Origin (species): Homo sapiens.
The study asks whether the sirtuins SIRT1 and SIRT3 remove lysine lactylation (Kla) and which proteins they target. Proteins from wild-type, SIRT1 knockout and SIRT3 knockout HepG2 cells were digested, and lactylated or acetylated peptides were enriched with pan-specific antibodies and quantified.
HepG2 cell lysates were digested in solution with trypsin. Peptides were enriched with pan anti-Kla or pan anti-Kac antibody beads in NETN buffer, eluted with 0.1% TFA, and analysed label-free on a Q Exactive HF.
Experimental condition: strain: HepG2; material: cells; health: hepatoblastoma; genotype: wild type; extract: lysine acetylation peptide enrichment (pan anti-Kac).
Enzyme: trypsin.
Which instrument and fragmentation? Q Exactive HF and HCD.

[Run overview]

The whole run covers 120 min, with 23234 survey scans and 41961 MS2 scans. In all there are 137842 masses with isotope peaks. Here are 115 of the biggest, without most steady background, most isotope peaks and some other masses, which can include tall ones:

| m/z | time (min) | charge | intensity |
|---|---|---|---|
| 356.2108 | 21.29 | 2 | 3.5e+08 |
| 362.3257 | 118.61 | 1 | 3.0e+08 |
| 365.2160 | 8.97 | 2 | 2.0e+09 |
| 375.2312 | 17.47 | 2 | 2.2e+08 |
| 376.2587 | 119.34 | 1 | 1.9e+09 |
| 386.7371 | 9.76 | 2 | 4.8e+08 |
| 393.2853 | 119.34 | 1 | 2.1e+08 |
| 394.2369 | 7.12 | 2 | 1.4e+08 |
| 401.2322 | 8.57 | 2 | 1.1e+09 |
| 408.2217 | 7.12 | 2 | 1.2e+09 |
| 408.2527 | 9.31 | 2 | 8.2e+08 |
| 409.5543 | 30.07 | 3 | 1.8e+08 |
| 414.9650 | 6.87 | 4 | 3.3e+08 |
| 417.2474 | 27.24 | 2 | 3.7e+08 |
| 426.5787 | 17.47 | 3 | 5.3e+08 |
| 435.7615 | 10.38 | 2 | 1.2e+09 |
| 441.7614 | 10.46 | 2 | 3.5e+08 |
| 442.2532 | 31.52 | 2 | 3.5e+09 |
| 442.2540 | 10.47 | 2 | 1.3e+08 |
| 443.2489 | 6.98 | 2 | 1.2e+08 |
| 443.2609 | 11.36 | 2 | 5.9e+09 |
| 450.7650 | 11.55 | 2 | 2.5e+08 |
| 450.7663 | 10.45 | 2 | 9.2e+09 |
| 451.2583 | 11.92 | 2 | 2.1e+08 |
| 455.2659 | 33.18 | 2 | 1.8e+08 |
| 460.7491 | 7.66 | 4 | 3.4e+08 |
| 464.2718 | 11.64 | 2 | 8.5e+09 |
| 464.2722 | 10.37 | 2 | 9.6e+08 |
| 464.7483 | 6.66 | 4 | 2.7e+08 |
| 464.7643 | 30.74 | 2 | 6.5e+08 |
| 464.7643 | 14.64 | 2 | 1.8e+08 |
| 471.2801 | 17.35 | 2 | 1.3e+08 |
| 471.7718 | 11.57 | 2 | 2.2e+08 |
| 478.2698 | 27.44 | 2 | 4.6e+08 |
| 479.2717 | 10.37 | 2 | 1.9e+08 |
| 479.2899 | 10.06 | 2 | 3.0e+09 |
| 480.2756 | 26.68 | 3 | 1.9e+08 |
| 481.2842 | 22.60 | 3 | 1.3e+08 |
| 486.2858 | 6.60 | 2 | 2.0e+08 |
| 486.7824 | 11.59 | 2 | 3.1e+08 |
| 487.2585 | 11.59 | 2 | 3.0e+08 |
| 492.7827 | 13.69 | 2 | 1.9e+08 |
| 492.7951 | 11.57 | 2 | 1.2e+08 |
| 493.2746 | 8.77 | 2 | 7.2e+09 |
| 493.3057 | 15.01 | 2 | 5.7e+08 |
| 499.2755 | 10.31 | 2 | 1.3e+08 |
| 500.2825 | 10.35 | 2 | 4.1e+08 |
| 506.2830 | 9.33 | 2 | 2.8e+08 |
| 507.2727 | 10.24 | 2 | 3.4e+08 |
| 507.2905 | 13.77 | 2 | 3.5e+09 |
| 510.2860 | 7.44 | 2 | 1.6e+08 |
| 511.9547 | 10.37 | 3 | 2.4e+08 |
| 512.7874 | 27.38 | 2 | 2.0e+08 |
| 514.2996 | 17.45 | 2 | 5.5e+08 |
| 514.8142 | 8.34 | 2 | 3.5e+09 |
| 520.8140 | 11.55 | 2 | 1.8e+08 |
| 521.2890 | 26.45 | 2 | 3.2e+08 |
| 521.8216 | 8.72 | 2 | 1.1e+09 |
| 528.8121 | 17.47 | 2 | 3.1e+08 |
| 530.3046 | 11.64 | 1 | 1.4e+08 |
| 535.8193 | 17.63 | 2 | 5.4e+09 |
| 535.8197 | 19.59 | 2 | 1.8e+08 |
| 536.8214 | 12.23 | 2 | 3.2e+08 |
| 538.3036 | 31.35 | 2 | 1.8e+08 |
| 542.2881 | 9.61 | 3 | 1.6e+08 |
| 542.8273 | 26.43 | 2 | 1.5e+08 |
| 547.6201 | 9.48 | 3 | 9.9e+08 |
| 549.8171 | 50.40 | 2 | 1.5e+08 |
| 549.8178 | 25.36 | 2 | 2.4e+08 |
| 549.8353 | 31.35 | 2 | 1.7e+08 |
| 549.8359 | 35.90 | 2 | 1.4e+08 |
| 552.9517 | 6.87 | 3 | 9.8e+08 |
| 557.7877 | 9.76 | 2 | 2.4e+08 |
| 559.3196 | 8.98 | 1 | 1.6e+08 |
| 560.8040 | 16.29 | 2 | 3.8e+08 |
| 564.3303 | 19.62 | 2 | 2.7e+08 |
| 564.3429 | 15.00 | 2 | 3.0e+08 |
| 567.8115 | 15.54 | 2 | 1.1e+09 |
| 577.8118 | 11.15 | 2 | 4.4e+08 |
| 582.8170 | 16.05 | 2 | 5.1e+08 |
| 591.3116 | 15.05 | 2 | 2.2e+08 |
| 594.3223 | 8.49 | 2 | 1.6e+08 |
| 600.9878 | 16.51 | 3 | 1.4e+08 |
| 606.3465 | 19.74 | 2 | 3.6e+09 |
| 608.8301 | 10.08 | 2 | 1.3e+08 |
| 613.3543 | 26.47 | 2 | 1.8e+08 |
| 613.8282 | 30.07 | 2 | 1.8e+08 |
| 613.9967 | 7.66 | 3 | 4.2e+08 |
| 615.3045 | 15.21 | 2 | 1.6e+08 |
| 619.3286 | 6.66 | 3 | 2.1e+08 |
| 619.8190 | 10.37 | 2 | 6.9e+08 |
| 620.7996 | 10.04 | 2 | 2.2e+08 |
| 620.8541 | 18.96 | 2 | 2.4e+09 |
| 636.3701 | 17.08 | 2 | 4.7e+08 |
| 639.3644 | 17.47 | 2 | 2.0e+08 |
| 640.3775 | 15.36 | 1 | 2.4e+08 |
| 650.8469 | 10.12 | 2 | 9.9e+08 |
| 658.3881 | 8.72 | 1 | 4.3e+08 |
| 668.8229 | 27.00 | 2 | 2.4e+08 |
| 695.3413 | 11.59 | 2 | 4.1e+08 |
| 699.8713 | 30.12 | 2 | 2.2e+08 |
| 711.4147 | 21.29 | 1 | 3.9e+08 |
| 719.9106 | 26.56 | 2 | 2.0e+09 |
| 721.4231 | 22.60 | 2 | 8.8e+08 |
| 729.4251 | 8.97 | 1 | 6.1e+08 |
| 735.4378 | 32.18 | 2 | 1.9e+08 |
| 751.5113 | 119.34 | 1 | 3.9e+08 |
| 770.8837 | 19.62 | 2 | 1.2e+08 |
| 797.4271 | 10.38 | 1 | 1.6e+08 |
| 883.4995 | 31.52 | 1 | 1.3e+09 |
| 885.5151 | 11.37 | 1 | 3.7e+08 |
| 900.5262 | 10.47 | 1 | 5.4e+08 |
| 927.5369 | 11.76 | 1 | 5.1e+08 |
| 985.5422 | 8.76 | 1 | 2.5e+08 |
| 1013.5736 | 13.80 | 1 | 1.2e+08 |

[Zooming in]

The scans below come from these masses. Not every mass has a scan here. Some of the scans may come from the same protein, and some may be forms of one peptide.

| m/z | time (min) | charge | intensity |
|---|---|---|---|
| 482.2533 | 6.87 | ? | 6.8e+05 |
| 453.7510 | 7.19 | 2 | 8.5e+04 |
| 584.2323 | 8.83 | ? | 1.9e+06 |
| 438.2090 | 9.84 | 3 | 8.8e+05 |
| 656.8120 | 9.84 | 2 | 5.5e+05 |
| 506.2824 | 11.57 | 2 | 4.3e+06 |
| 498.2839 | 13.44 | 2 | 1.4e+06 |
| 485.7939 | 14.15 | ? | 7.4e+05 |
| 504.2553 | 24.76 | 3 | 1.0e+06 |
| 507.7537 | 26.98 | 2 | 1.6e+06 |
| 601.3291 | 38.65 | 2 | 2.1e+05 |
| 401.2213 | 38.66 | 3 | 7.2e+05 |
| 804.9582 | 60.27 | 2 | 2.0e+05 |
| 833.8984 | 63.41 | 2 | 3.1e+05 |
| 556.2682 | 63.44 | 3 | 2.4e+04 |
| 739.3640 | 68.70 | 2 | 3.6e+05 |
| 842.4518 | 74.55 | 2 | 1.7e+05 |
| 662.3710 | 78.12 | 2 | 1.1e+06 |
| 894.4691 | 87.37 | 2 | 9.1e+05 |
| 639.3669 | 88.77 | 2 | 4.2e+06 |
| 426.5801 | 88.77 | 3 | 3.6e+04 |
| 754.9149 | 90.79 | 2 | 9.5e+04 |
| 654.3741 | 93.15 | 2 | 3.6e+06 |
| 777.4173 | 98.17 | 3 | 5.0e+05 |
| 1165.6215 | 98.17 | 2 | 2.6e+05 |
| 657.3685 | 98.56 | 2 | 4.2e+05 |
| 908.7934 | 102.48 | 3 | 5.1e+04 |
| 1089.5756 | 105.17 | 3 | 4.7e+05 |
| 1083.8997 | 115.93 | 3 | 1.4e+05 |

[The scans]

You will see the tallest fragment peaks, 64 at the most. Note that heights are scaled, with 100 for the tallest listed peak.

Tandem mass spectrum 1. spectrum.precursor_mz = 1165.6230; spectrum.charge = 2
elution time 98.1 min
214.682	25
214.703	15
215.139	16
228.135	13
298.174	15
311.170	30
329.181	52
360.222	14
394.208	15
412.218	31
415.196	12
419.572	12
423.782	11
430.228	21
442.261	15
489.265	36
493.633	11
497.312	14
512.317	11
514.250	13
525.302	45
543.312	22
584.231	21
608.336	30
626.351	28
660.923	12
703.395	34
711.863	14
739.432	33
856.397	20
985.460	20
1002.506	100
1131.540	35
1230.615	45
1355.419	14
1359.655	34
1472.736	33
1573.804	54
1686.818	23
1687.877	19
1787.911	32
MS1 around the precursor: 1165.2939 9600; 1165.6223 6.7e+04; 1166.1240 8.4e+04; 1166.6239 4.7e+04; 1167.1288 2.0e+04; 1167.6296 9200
Peak identities: 215.139 (b2) | 228.135 (internal GK(+42.01)) | 298.174 (b3-H2O) | 311.170 (internal TGK(+42.01)-H2O) | 329.181 (internal TGK(+42.01)) | 360.222 (y3) | 430.228 (internal TGK(+42.01)T) | 442.261 (internal LTGK(+42.01)) | 489.265 (y4) | 514.250 (internal PSDTI) | 525.302 (b5-H2O) | 543.312 (b5) | 626.351 (b6-H2O) | 703.395 (y6) | 739.432 (b7-H2O) | 1002.506 (y9) | 1131.540 (y10) | 1230.615 (y11) | 1359.655 (y12) | 1472.736 (y13) | 1573.804 (y14) | 1787.911 (y16)
Match: TLTGK(+42.01)TITLEVEPSDTIENVK
Certainty: 99%
Source protein: Ubiquitin-ribosomal protein eS31 fusion protein (RPS27A, P62979) (or a close relative)

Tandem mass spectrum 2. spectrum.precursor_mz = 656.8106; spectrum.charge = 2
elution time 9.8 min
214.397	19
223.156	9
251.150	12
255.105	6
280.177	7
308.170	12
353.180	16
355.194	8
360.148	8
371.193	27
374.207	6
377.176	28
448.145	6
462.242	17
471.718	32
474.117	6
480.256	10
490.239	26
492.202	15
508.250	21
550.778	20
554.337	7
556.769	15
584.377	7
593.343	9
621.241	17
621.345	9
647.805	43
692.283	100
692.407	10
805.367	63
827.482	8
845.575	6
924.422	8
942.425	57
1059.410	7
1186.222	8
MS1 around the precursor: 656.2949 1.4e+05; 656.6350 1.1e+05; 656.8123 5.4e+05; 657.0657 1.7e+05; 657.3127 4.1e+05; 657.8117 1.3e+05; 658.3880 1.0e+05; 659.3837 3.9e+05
Peak identities: 223.156 (internal HI-CO) | 251.150 (internal HI) | 280.177 (internal K(+42.01)H-CO) | 308.170 (internal K(+42.01)H) | 353.180 (b3-H2O) | 360.148 (y3-NH3) | 371.193 (b3) | 377.176 (y3) | 471.718 (y8++) | 480.256 (a4) | 490.239 (b4-H2O) | 492.202 (y4) | 508.250 (b4) | 556.769 (y9++) | 621.241 (y5) | 647.805 (parent-H2O++) | 692.283 (y6) | 805.367 (y7) | 924.422 (y8-H2O) | 942.425 (y8)
Match: EAK(+42.01)HIAEDSDR
Certainty: 99%
Source protein: Isoform 2 of Tropomyosin beta chain (TPM2, P07951-2) (or a close relative)

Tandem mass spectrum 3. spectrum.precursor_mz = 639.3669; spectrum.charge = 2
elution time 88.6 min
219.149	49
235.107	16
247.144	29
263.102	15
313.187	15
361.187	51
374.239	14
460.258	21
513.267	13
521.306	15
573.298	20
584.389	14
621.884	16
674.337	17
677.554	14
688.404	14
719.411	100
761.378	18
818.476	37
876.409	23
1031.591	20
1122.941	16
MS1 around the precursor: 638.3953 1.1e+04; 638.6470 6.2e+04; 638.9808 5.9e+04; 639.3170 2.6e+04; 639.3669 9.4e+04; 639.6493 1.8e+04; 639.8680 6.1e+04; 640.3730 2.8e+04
Peak identities: 219.149 (a2) | 247.144 (b2) | 313.187 (internal VNV) | 361.187 (b3) | 374.239 (y3) | 460.258 (b4) | 521.306 (y4) | 719.411 (y6) | 818.476 (y7) | 1031.591 (y9)
Match: FVNVVPTFGK(+42.01)K
Certainty: 98%
Source protein: Ubiquitin-like FUBI-ribosomal protein eS30 fusion protein (FAU, P62861)

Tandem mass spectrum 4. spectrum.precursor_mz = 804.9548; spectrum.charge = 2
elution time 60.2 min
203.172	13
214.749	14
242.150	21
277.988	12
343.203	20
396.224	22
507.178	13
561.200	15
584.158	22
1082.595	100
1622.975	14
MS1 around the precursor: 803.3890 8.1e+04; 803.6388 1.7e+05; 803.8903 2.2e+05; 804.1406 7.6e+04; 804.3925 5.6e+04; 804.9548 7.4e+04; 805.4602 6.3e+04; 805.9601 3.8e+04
Peak identities: 242.150 (b2) | 343.203 (b3) | 396.224 (b4-H2O) | 1082.595 (y11)
Match: AK(+42.01)TALPAQSAATLPAR
Certainty: 60%
Source protein: Spectrin beta chain, non-erythrocytic 1 (SPTBN1, Q01082), if the peptide is right

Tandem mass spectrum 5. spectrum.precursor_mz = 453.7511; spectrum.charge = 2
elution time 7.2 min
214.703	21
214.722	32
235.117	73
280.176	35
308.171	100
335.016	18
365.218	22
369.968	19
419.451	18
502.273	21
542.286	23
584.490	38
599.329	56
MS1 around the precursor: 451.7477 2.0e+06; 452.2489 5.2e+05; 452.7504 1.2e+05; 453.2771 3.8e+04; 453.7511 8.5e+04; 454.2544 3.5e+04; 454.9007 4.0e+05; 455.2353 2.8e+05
Peak identities: 235.117 (internal HP) | 280.176 (a2) | 308.171 (b2) | 365.218 (y3) | 502.273 (y4) | 542.286 (b4) | 599.329 (y5)
Match: K(+42.01)HPHFAK
Certainty: 98%
Source protein: Hexokinase-2 (HK2, P52789)

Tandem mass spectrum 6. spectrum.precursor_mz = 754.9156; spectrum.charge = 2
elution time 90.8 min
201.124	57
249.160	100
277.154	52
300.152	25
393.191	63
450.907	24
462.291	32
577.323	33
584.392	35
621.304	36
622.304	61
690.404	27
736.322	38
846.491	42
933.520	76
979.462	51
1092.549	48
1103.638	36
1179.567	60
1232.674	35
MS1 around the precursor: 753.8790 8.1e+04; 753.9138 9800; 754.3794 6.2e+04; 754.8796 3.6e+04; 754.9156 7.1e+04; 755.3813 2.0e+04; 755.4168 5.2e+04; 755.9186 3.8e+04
Peak identities: 249.160 (a2) | 277.154 (b2) | 462.291 (y4) | 577.323 (y5) | 690.404 (y6) | 846.491 (y8) | 933.520 (y9) | 1103.638 (y10) | 1232.674 (y11)
Match: YLEK(+42.01)SGVLDTLTK
Certainty: 99%
Source protein: c-Myc-binding protein (MYCBP, Q99417)

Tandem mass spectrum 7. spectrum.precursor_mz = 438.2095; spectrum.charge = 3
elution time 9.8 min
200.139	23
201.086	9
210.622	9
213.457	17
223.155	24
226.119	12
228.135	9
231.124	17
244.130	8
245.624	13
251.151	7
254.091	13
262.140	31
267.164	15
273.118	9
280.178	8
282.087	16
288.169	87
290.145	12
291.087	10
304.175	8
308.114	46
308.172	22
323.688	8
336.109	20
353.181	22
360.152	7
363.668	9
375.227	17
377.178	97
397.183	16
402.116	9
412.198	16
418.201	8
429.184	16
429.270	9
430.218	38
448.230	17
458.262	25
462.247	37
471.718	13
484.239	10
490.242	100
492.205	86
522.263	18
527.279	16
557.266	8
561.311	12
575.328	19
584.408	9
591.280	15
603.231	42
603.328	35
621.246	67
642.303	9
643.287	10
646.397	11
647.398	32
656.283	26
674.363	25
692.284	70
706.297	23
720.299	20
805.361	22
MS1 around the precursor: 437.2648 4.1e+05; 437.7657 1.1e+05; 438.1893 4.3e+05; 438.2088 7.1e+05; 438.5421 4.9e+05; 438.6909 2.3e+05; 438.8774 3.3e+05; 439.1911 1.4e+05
Same neutral mass as scan 2, at another charge and at about the same time. The peaks in common include that scan's y3, y4, y5, y6, y7 and y8++.
Peak identities: 201.086 (b2) | 223.155 (internal HI-CO) | 245.624 (b4-H2O++) | 251.151 (internal HI) | 273.118 (y2-NH3) | 280.178 (internal K(+42.01)H-CO) | 290.145 (y2) | 308.172 (internal K(+42.01)H) | 353.181 (b3-H2O) | 360.152 (y3-NH3) | 377.178 (y3) | 471.718 (y8++) | 490.242 (b4-H2O) | 492.205 (y4) | 603.231 (y5-H2O) | 603.328 (b5-H2O) | 621.246 (y5) | 674.363 (b6-H2O) | 692.284 (y6) | 805.361 (y7)
Match: EAK(+42.01)HIAEDSDR
Certainty: 99%
Source protein: Isoform 2 of Tropomyosin beta chain (TPM2, P07951-2) (or a close relative)

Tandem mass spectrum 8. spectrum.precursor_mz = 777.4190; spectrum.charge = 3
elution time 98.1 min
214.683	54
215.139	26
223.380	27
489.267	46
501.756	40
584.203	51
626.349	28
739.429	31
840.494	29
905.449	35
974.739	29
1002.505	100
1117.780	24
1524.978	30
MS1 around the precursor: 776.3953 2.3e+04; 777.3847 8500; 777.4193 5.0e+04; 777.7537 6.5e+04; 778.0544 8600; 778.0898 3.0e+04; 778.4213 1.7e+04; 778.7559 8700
Same neutral mass as scan 1, at another charge and at about the same time. Recurring here: that scan's b2, y4 and y9.
Peak identities: 215.139 (b2) | 489.267 (y4) | 501.756 (y9++) | 626.349 (b6-H2O) | 739.429 (b7-H2O) | 840.494 (b8-H2O) | 905.449 (y8) | 1002.505 (y9)
Match: TLTGK(+42.01)TITLEVEPSDTIENVK
Certainty: 60%
Source protein: Ubiquitin-ribosomal protein eS31 fusion protein (RPS27A, P62979) (or a close relative), if the peptide is right

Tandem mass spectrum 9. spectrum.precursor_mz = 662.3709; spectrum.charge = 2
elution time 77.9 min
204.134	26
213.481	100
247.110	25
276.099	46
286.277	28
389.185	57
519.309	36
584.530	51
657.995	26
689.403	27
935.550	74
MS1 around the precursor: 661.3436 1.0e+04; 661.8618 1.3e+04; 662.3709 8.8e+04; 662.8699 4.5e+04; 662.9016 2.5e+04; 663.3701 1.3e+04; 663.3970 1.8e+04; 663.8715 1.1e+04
Peak identities: 204.134 (y2) | 276.099 (b2) | 389.185 (b3) | 519.309 (y5) | 689.403 (y6) | 935.550 (y8)
Match: M(+15.99)QIFVK(+42.01)TLTGK
Certainty: 90%
Source protein: Ubiquitin-ribosomal protein eS31 fusion protein (RPS27A, P62979) (or a close relative)

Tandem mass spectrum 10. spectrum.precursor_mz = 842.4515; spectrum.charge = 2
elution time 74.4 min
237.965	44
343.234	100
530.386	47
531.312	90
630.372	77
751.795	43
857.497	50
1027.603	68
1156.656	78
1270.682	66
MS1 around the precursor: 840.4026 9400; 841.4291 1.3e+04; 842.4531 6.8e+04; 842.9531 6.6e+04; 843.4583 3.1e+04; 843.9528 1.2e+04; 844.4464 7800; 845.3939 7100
Peak identities: 343.234 (y3) | 531.312 (y5) | 630.372 (y6) | 857.497 (y8) | 1027.603 (y9) | 1156.656 (y10) | 1270.682 (y11)
Match: DGLQNEK(+42.01)NIVSTPVK
Certainty: 99%
Source protein: Hydroxymethylglutaryl-CoA lyase, mitochondrial (HMGCL, P35914)

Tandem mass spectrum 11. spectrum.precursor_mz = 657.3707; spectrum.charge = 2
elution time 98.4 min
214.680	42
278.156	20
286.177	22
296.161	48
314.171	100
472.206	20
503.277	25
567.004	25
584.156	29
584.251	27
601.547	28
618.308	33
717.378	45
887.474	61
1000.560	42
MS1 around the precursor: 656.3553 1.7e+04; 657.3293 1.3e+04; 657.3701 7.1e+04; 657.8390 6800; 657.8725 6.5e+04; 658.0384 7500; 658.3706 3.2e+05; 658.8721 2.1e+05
Peak identities: 286.177 (a3) | 296.161 (b3-H2O) | 314.171 (b3) | 503.277 (y4) | 618.308 (y5) | 717.378 (y6) | 887.474 (y7) | 1000.560 (y8)
Match: (+42.01)-ASLLK(+42.01)VDQEVK
Certainty: 99%
Source protein: Proteasome activator complex subunit 3 (PSME3, P61289)

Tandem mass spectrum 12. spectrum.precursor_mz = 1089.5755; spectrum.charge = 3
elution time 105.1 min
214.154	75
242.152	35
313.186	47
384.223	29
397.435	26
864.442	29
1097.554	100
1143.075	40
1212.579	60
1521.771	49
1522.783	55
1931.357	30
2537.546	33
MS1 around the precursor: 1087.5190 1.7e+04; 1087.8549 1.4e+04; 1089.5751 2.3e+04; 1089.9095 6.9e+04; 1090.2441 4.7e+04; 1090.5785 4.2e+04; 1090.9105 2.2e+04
Peak identities: 214.154 (a2) | 242.152 (b2) | 313.186 (b3) | 384.223 (b4) | 864.442 (b16-H2O++) | 1097.554 (y10) | 1143.075 (y21++) | 1212.579 (y11) | 1521.771 (y14) | 1522.783 (y14 isotope)
Match: QIAAK(+42.01)IDSIPHLNNSTPLVDPSVYGYGVQK
Certainty: 60%
Source protein: Far upstream element-binding protein 3 (FUBP3, Q96I24), if the peptide is right

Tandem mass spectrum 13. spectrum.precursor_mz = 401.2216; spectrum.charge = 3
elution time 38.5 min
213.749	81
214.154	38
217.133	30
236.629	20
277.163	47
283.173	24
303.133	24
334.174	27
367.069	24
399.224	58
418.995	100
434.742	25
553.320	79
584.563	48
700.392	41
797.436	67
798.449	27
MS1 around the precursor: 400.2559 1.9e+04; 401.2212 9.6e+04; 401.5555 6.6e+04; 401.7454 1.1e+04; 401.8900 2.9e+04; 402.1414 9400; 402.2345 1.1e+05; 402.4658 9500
Peak identities: 277.163 (y4++) | 334.174 (b2) | 399.224 (y6++) | 434.742 (y7++) | 553.320 (y4) | 700.392 (y5) | 797.436 (y6)
Match: YK(+42.01)APFHQLR
Certainty: 98%
Source protein: SWI/SNF-related matrix-associated actin-dependent regulator of chromatin subfamily A member 5 (SMARCA5, O60264) (or a close relative)

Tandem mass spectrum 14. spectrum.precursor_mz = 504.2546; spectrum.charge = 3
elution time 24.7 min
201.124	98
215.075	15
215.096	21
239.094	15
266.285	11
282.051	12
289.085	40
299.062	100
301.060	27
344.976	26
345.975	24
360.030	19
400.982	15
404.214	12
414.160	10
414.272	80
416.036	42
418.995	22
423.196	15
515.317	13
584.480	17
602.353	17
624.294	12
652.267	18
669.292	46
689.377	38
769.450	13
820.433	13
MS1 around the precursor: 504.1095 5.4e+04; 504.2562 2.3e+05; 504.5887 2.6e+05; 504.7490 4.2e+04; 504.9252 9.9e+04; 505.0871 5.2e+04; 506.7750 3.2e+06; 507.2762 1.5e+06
Peak identities: 201.124 (a2) | 414.272 (y4) | 423.196 (b4) | 515.317 (y5) | 602.353 (y6) | 652.267 (b6) | 689.377 (y7)
Match: DLGHNDK(+42.01)SSTPGLK
Certainty: 90%
Source protein: Transducin-like enhancer protein 3 (TLE3, Q04726)

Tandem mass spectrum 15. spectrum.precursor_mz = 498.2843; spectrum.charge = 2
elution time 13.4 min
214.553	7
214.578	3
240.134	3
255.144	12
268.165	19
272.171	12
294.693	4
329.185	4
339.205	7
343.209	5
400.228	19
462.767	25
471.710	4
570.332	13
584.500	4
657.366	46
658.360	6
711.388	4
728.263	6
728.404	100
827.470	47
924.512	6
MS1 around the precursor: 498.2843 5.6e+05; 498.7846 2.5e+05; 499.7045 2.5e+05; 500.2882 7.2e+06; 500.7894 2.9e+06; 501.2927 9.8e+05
Peak identities: 255.144 (y2-NH3) | 268.165 (b3) | 272.171 (y2) | 329.185 (y6++) | 339.205 (b4) | 343.209 (y3) | 400.228 (y4) | 462.767 (y9++) | 570.332 (y5) | 657.366 (y6) | 711.388 (y7-NH3) | 728.404 (y7) | 827.470 (y8) | 924.512 (y9)
Match: APVASK(+42.01)GAPR
Certainty: 99%
Source protein: Ribosomal protein S6 kinase alpha-4 (RPS6KA4, O75676)

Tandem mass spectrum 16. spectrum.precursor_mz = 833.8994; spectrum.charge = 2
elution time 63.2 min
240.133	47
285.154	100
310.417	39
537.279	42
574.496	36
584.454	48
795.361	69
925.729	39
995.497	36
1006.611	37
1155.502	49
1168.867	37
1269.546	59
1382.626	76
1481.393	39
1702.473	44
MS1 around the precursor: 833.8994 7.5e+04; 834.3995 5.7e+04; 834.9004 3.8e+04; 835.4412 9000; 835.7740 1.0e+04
Peak identities: 285.154 (b2) | 537.279 (y4) | 795.361 (y6) | 1155.502 (y9) | 1269.546 (y10) | 1382.626 (y11)
Match: K(+42.01)NINC(+57.02)SIEESFQR
Certainty: 98%
Source protein: Hydroxymethylglutaryl-CoA lyase, mitochondrial (HMGCL, P35914)

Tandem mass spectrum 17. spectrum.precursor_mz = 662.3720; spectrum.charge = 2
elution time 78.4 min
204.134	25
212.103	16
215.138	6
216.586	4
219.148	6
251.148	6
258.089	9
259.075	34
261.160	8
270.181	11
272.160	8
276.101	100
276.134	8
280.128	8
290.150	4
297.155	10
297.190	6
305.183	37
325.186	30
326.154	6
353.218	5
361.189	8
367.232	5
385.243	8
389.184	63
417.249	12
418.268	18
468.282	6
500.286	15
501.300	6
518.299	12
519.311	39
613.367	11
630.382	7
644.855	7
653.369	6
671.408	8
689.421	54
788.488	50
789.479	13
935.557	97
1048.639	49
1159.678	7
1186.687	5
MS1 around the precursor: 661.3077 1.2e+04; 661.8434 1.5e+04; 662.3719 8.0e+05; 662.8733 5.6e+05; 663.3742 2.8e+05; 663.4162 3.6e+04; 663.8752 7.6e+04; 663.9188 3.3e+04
Same precursor as scan 9. The peaks in common include that scan's b2, b3, y2, y5 and y8.
Peak identities: 204.134 (y2) | 212.103 (b2-CH4SO) | 215.138 (internal TL) | 258.089 (b2-H2O) | 259.075 (b2-NH3) | 261.160 (internal IF) | 270.181 (internal VK(+42.01)) | 272.160 (internal K(+42.01)T) | 276.101 (b2) | 305.183 (y3) | 325.186 (b3-CH4SO) | 361.189 (a3) | 367.232 (internal K(+42.01)TL-H2O) | 385.243 (internal K(+42.01)TL) | 389.184 (b3) | 417.249 (internal FVK(+42.01)) | 418.268 (y4) | 468.282 (y8++) | 501.300 (y5-H2O) | 518.299 (internal FVK(+42.01)T) | 519.311 (y5) | 653.369 (parent-H2O++) | 671.408 (y6-H2O) | 689.421 (y6) | 788.488 (y7) | 935.557 (y8) | 1048.639 (y9) | 1159.678 (y10-NH3)
Match: M(+15.99)QIFVK(+42.01)TLTGK
Certainty: 99%
Source protein: Ubiquitin-ribosomal protein eS31 fusion protein (RPS27A, P62979) (or a close relative)

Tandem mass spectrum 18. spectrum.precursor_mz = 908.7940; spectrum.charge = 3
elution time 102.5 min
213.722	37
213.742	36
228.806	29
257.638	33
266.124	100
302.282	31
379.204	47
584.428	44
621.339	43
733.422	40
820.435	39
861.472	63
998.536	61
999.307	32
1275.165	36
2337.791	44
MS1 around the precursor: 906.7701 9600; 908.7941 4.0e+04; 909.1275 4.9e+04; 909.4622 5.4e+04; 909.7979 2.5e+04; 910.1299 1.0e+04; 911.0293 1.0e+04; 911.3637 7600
Peak identities: 266.124 (b2) | 379.204 (b3) | 621.339 (b5) | 733.422 (y6) | 820.435 (b7) | 861.472 (y7) | 998.536 (y8)
Match: HQILEQAVEDYAETVHQLSK(+42.01)TSR
Certainty: 90%
Source protein: Spectrin beta chain, non-erythrocytic 1 (SPTBN1, Q01082)

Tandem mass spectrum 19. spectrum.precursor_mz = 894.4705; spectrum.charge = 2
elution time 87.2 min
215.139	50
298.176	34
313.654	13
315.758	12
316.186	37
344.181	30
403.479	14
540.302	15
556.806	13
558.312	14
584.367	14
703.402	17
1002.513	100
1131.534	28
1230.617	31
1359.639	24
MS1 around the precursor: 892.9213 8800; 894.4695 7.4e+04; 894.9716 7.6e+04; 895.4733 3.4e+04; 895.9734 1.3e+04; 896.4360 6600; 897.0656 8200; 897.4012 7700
Relative to scan 1, this peptide measures about 542.30 Da lighter. Shared peaks include scan 1's b2, y6, y9, y10, y11 and y12.
Peak identities: 215.139 (b2) | 298.176 (b3-H2O) | 316.186 (b3) | 344.181 (internal TLE) | 540.302 (b5-H2O) | 558.312 (b5) | 703.402 (y6) | 1002.513 (y9) | 1131.534 (y10) | 1230.617 (y11) | 1359.639 (y12)
Match: TITLEVEPSDTIENVK
Certainty: 90%
Source protein: Ubiquitin-ribosomal protein eS31 fusion protein (RPS27A, P62979) (or a close relative)

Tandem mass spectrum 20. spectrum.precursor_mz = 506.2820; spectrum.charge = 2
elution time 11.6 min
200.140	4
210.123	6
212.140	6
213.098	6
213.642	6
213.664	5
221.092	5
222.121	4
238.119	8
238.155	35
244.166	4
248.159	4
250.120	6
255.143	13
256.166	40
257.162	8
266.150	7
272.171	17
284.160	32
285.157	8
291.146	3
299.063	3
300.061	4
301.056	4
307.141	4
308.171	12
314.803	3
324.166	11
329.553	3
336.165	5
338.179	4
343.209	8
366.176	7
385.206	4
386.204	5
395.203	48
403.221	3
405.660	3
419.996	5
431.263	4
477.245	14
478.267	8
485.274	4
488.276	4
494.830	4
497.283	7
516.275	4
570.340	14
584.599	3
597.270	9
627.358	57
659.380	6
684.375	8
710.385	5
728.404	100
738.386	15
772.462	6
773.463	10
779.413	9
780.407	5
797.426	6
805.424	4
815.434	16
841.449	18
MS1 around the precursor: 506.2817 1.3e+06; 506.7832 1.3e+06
Peak identities: none made
Match: none found

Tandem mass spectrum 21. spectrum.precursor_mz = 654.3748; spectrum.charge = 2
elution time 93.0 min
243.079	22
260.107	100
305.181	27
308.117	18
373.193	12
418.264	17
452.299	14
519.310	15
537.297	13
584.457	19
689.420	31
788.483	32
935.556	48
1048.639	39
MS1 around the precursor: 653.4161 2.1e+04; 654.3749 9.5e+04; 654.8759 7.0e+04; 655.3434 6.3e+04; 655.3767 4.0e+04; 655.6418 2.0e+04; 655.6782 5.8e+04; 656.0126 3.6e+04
Relative to scan 9, this peptide measures about 15.99 Da lighter. The peaks in common include scan 9's y5 and y8. Moved by the same mass: scan 9's b2 to 260.107, b3 to 373.193.
Peak identities: 243.079 (b2-NH3) | 260.107 (b2) | 305.181 (y3) | 373.193 (b3) | 418.264 (y4) | 519.310 (y5) | 689.420 (y6) | 788.483 (y7) | 935.556 (y8) | 1048.639 (y9)
Match: MQIFVK(+42.01)TLTGK
Certainty: 99%
Source protein: Ubiquitin-ribosomal protein eS31 fusion protein (RPS27A, P62979) (or a close relative)

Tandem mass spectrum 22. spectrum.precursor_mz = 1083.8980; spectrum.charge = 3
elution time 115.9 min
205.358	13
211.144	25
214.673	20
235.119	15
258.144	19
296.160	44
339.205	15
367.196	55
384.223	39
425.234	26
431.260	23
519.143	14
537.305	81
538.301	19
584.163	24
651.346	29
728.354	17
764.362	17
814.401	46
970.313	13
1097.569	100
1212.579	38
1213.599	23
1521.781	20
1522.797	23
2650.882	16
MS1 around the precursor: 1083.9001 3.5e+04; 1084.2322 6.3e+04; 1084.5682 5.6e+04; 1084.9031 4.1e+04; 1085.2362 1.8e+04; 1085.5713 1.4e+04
Peak identities: 211.144 (internal IP) | 235.119 (internal PH) | 258.144 (y2-NH3) | 296.160 (b3) | 367.196 (b4) | 425.234 (internal PLVD) | 431.260 (y4) | 537.305 (b5) | 651.346 (y6) | 814.401 (y7) | 1097.569 (y10) | 1212.579 (y11) | 1521.781 (y14) | 1522.797 (b14-H2O)
Match: (-17.03)-QIAAK(+42.01)IDSIPHLNNSTPLVDPSVYGYGVQK
Certainty: 90%
Source protein: Far upstream element-binding protein 3 (FUBP3, Q96I24)

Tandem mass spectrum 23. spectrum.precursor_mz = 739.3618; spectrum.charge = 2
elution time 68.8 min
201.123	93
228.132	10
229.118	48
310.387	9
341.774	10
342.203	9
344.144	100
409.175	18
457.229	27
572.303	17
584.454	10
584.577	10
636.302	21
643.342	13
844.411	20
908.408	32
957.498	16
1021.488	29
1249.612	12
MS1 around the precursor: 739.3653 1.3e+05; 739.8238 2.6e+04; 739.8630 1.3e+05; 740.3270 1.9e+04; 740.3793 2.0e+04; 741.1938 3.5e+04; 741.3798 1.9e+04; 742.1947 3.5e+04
Peak identities: 201.123 (a2) | 228.132 (internal LN) | 229.118 (b2) | 342.203 (internal IDI) | 344.144 (b3) | 409.175 (y3) | 457.229 (b4) | 572.303 (y5-CH4SO) | 636.302 (y5) | 643.342 (y6-CH4SO) | 844.411 (y8-CH4SO) | 908.408 (y8) | 957.498 (y9-CH4SO) | 1021.488 (y9) | 1249.612 (y11)
Match: DIDILNSAGK(+42.01)M(+15.99)DK
Certainty: 98%
Source protein: SWI/SNF-related matrix-associated actin-dependent regulator of chromatin subfamily A member 5 (SMARCA5, O60264)

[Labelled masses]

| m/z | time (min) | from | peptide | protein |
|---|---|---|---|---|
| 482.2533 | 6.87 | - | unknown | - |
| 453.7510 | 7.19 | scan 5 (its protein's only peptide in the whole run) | K(+42.01)HPHFAK | HK2 (rests on one peptide) |
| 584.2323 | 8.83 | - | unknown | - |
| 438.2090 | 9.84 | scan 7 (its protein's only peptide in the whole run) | EAK(+42.01)HIAEDSDR | TPM2 (or a close relative) (rests on one peptide) |
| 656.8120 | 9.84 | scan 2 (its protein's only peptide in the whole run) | EAK(+42.01)HIAEDSDR | TPM2 (or a close relative) (rests on one peptide) |
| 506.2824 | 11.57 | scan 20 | unknown | - |
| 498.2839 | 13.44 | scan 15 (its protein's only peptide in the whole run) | APVASK(+42.01)GAPR | RPS6KA4 (rests on one peptide) |
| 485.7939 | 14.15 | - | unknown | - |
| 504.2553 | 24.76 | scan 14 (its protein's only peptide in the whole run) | DLGHNDK(+42.01)SSTPGLK | TLE3 (rests on one peptide) |
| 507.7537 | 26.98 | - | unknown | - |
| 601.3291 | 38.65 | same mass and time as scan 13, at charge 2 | YK(+42.01)APFHQLR | SMARCA5 (or a close relative) |
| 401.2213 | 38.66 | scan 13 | YK(+42.01)APFHQLR | SMARCA5 (or a close relative) |
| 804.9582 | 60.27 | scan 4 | AK(+42.01)TALPAQSAATLPAR (uncertain) | SPTBN1, if the peptide is right |
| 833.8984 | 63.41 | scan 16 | K(+42.01)NINC(+57.02)SIEESFQR | HMGCL |
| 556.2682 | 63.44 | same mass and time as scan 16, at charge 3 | K(+42.01)NINC(+57.02)SIEESFQR | HMGCL |
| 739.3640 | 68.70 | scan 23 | DIDILNSAGK(+42.01)M(+15.99)DK | SMARCA5 |
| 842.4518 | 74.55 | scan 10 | DGLQNEK(+42.01)NIVSTPVK | HMGCL |
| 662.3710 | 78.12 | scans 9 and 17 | M(+15.99)QIFVK(+42.01)TLTGK | RPS27A (or a close relative) |
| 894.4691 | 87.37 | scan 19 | TITLEVEPSDTIENVK | RPS27A (or a close relative) |
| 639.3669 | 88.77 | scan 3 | FVNVVPTFGK(+42.01)K | FAU |
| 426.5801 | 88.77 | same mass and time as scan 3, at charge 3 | FVNVVPTFGK(+42.01)K | FAU |
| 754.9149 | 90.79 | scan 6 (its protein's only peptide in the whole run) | YLEK(+42.01)SGVLDTLTK | MYCBP (rests on one peptide) |
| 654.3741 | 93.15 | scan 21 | MQIFVK(+42.01)TLTGK | RPS27A (or a close relative) |
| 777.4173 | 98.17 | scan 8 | TLTGK(+42.01)TITLEVEPSDTIENVK (uncertain) | RPS27A (or a close relative), if the peptide is right |
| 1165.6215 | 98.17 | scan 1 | TLTGK(+42.01)TITLEVEPSDTIENVK | RPS27A (or a close relative) |
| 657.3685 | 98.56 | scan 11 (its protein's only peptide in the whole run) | (+42.01)-ASLLK(+42.01)VDQEVK | PSME3 (rests on one peptide) |
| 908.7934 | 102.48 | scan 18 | HQILEQAVEDYAETVHQLSK(+42.01)TSR | SPTBN1 |
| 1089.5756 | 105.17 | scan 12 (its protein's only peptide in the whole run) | QIAAK(+42.01)IDSIPHLNNSTPLVDPSVYGYGVQK (uncertain) | FUBP3, if the peptide is right (rests on one peptide) |
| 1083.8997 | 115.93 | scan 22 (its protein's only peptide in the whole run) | (-17.03)-QIAAK(+42.01)IDSIPHLNNSTPLVDPSVYGYGVQK | FUBP3 (rests on one peptide) |

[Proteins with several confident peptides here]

- Scans 1, 9, 17, 19 and 21: 3 peptides of Ubiquitin-ribosomal protein eS31 fusion protein (RPS27A, P62979). These scans cover residues 1-27 of its 156 residues. Each could also come from a close relative. Scan 8 may belong here too.
- Scans 10 and 16: 2 peptides of Hydroxymethylglutaryl-CoA lyase, mitochondrial (HMGCL, P35914). These scans cover residues 42-56 and 137-149 of its 325 residues.
- Scans 13 and 23: 2 peptides of SWI/SNF-related matrix-associated actin-dependent regulator of chromatin subfamily A member 5 (SMARCA5, O60264). These scans cover residues 431-443 and 928-936 of its 1052 residues. 1 of the peptides could also come from a close relative.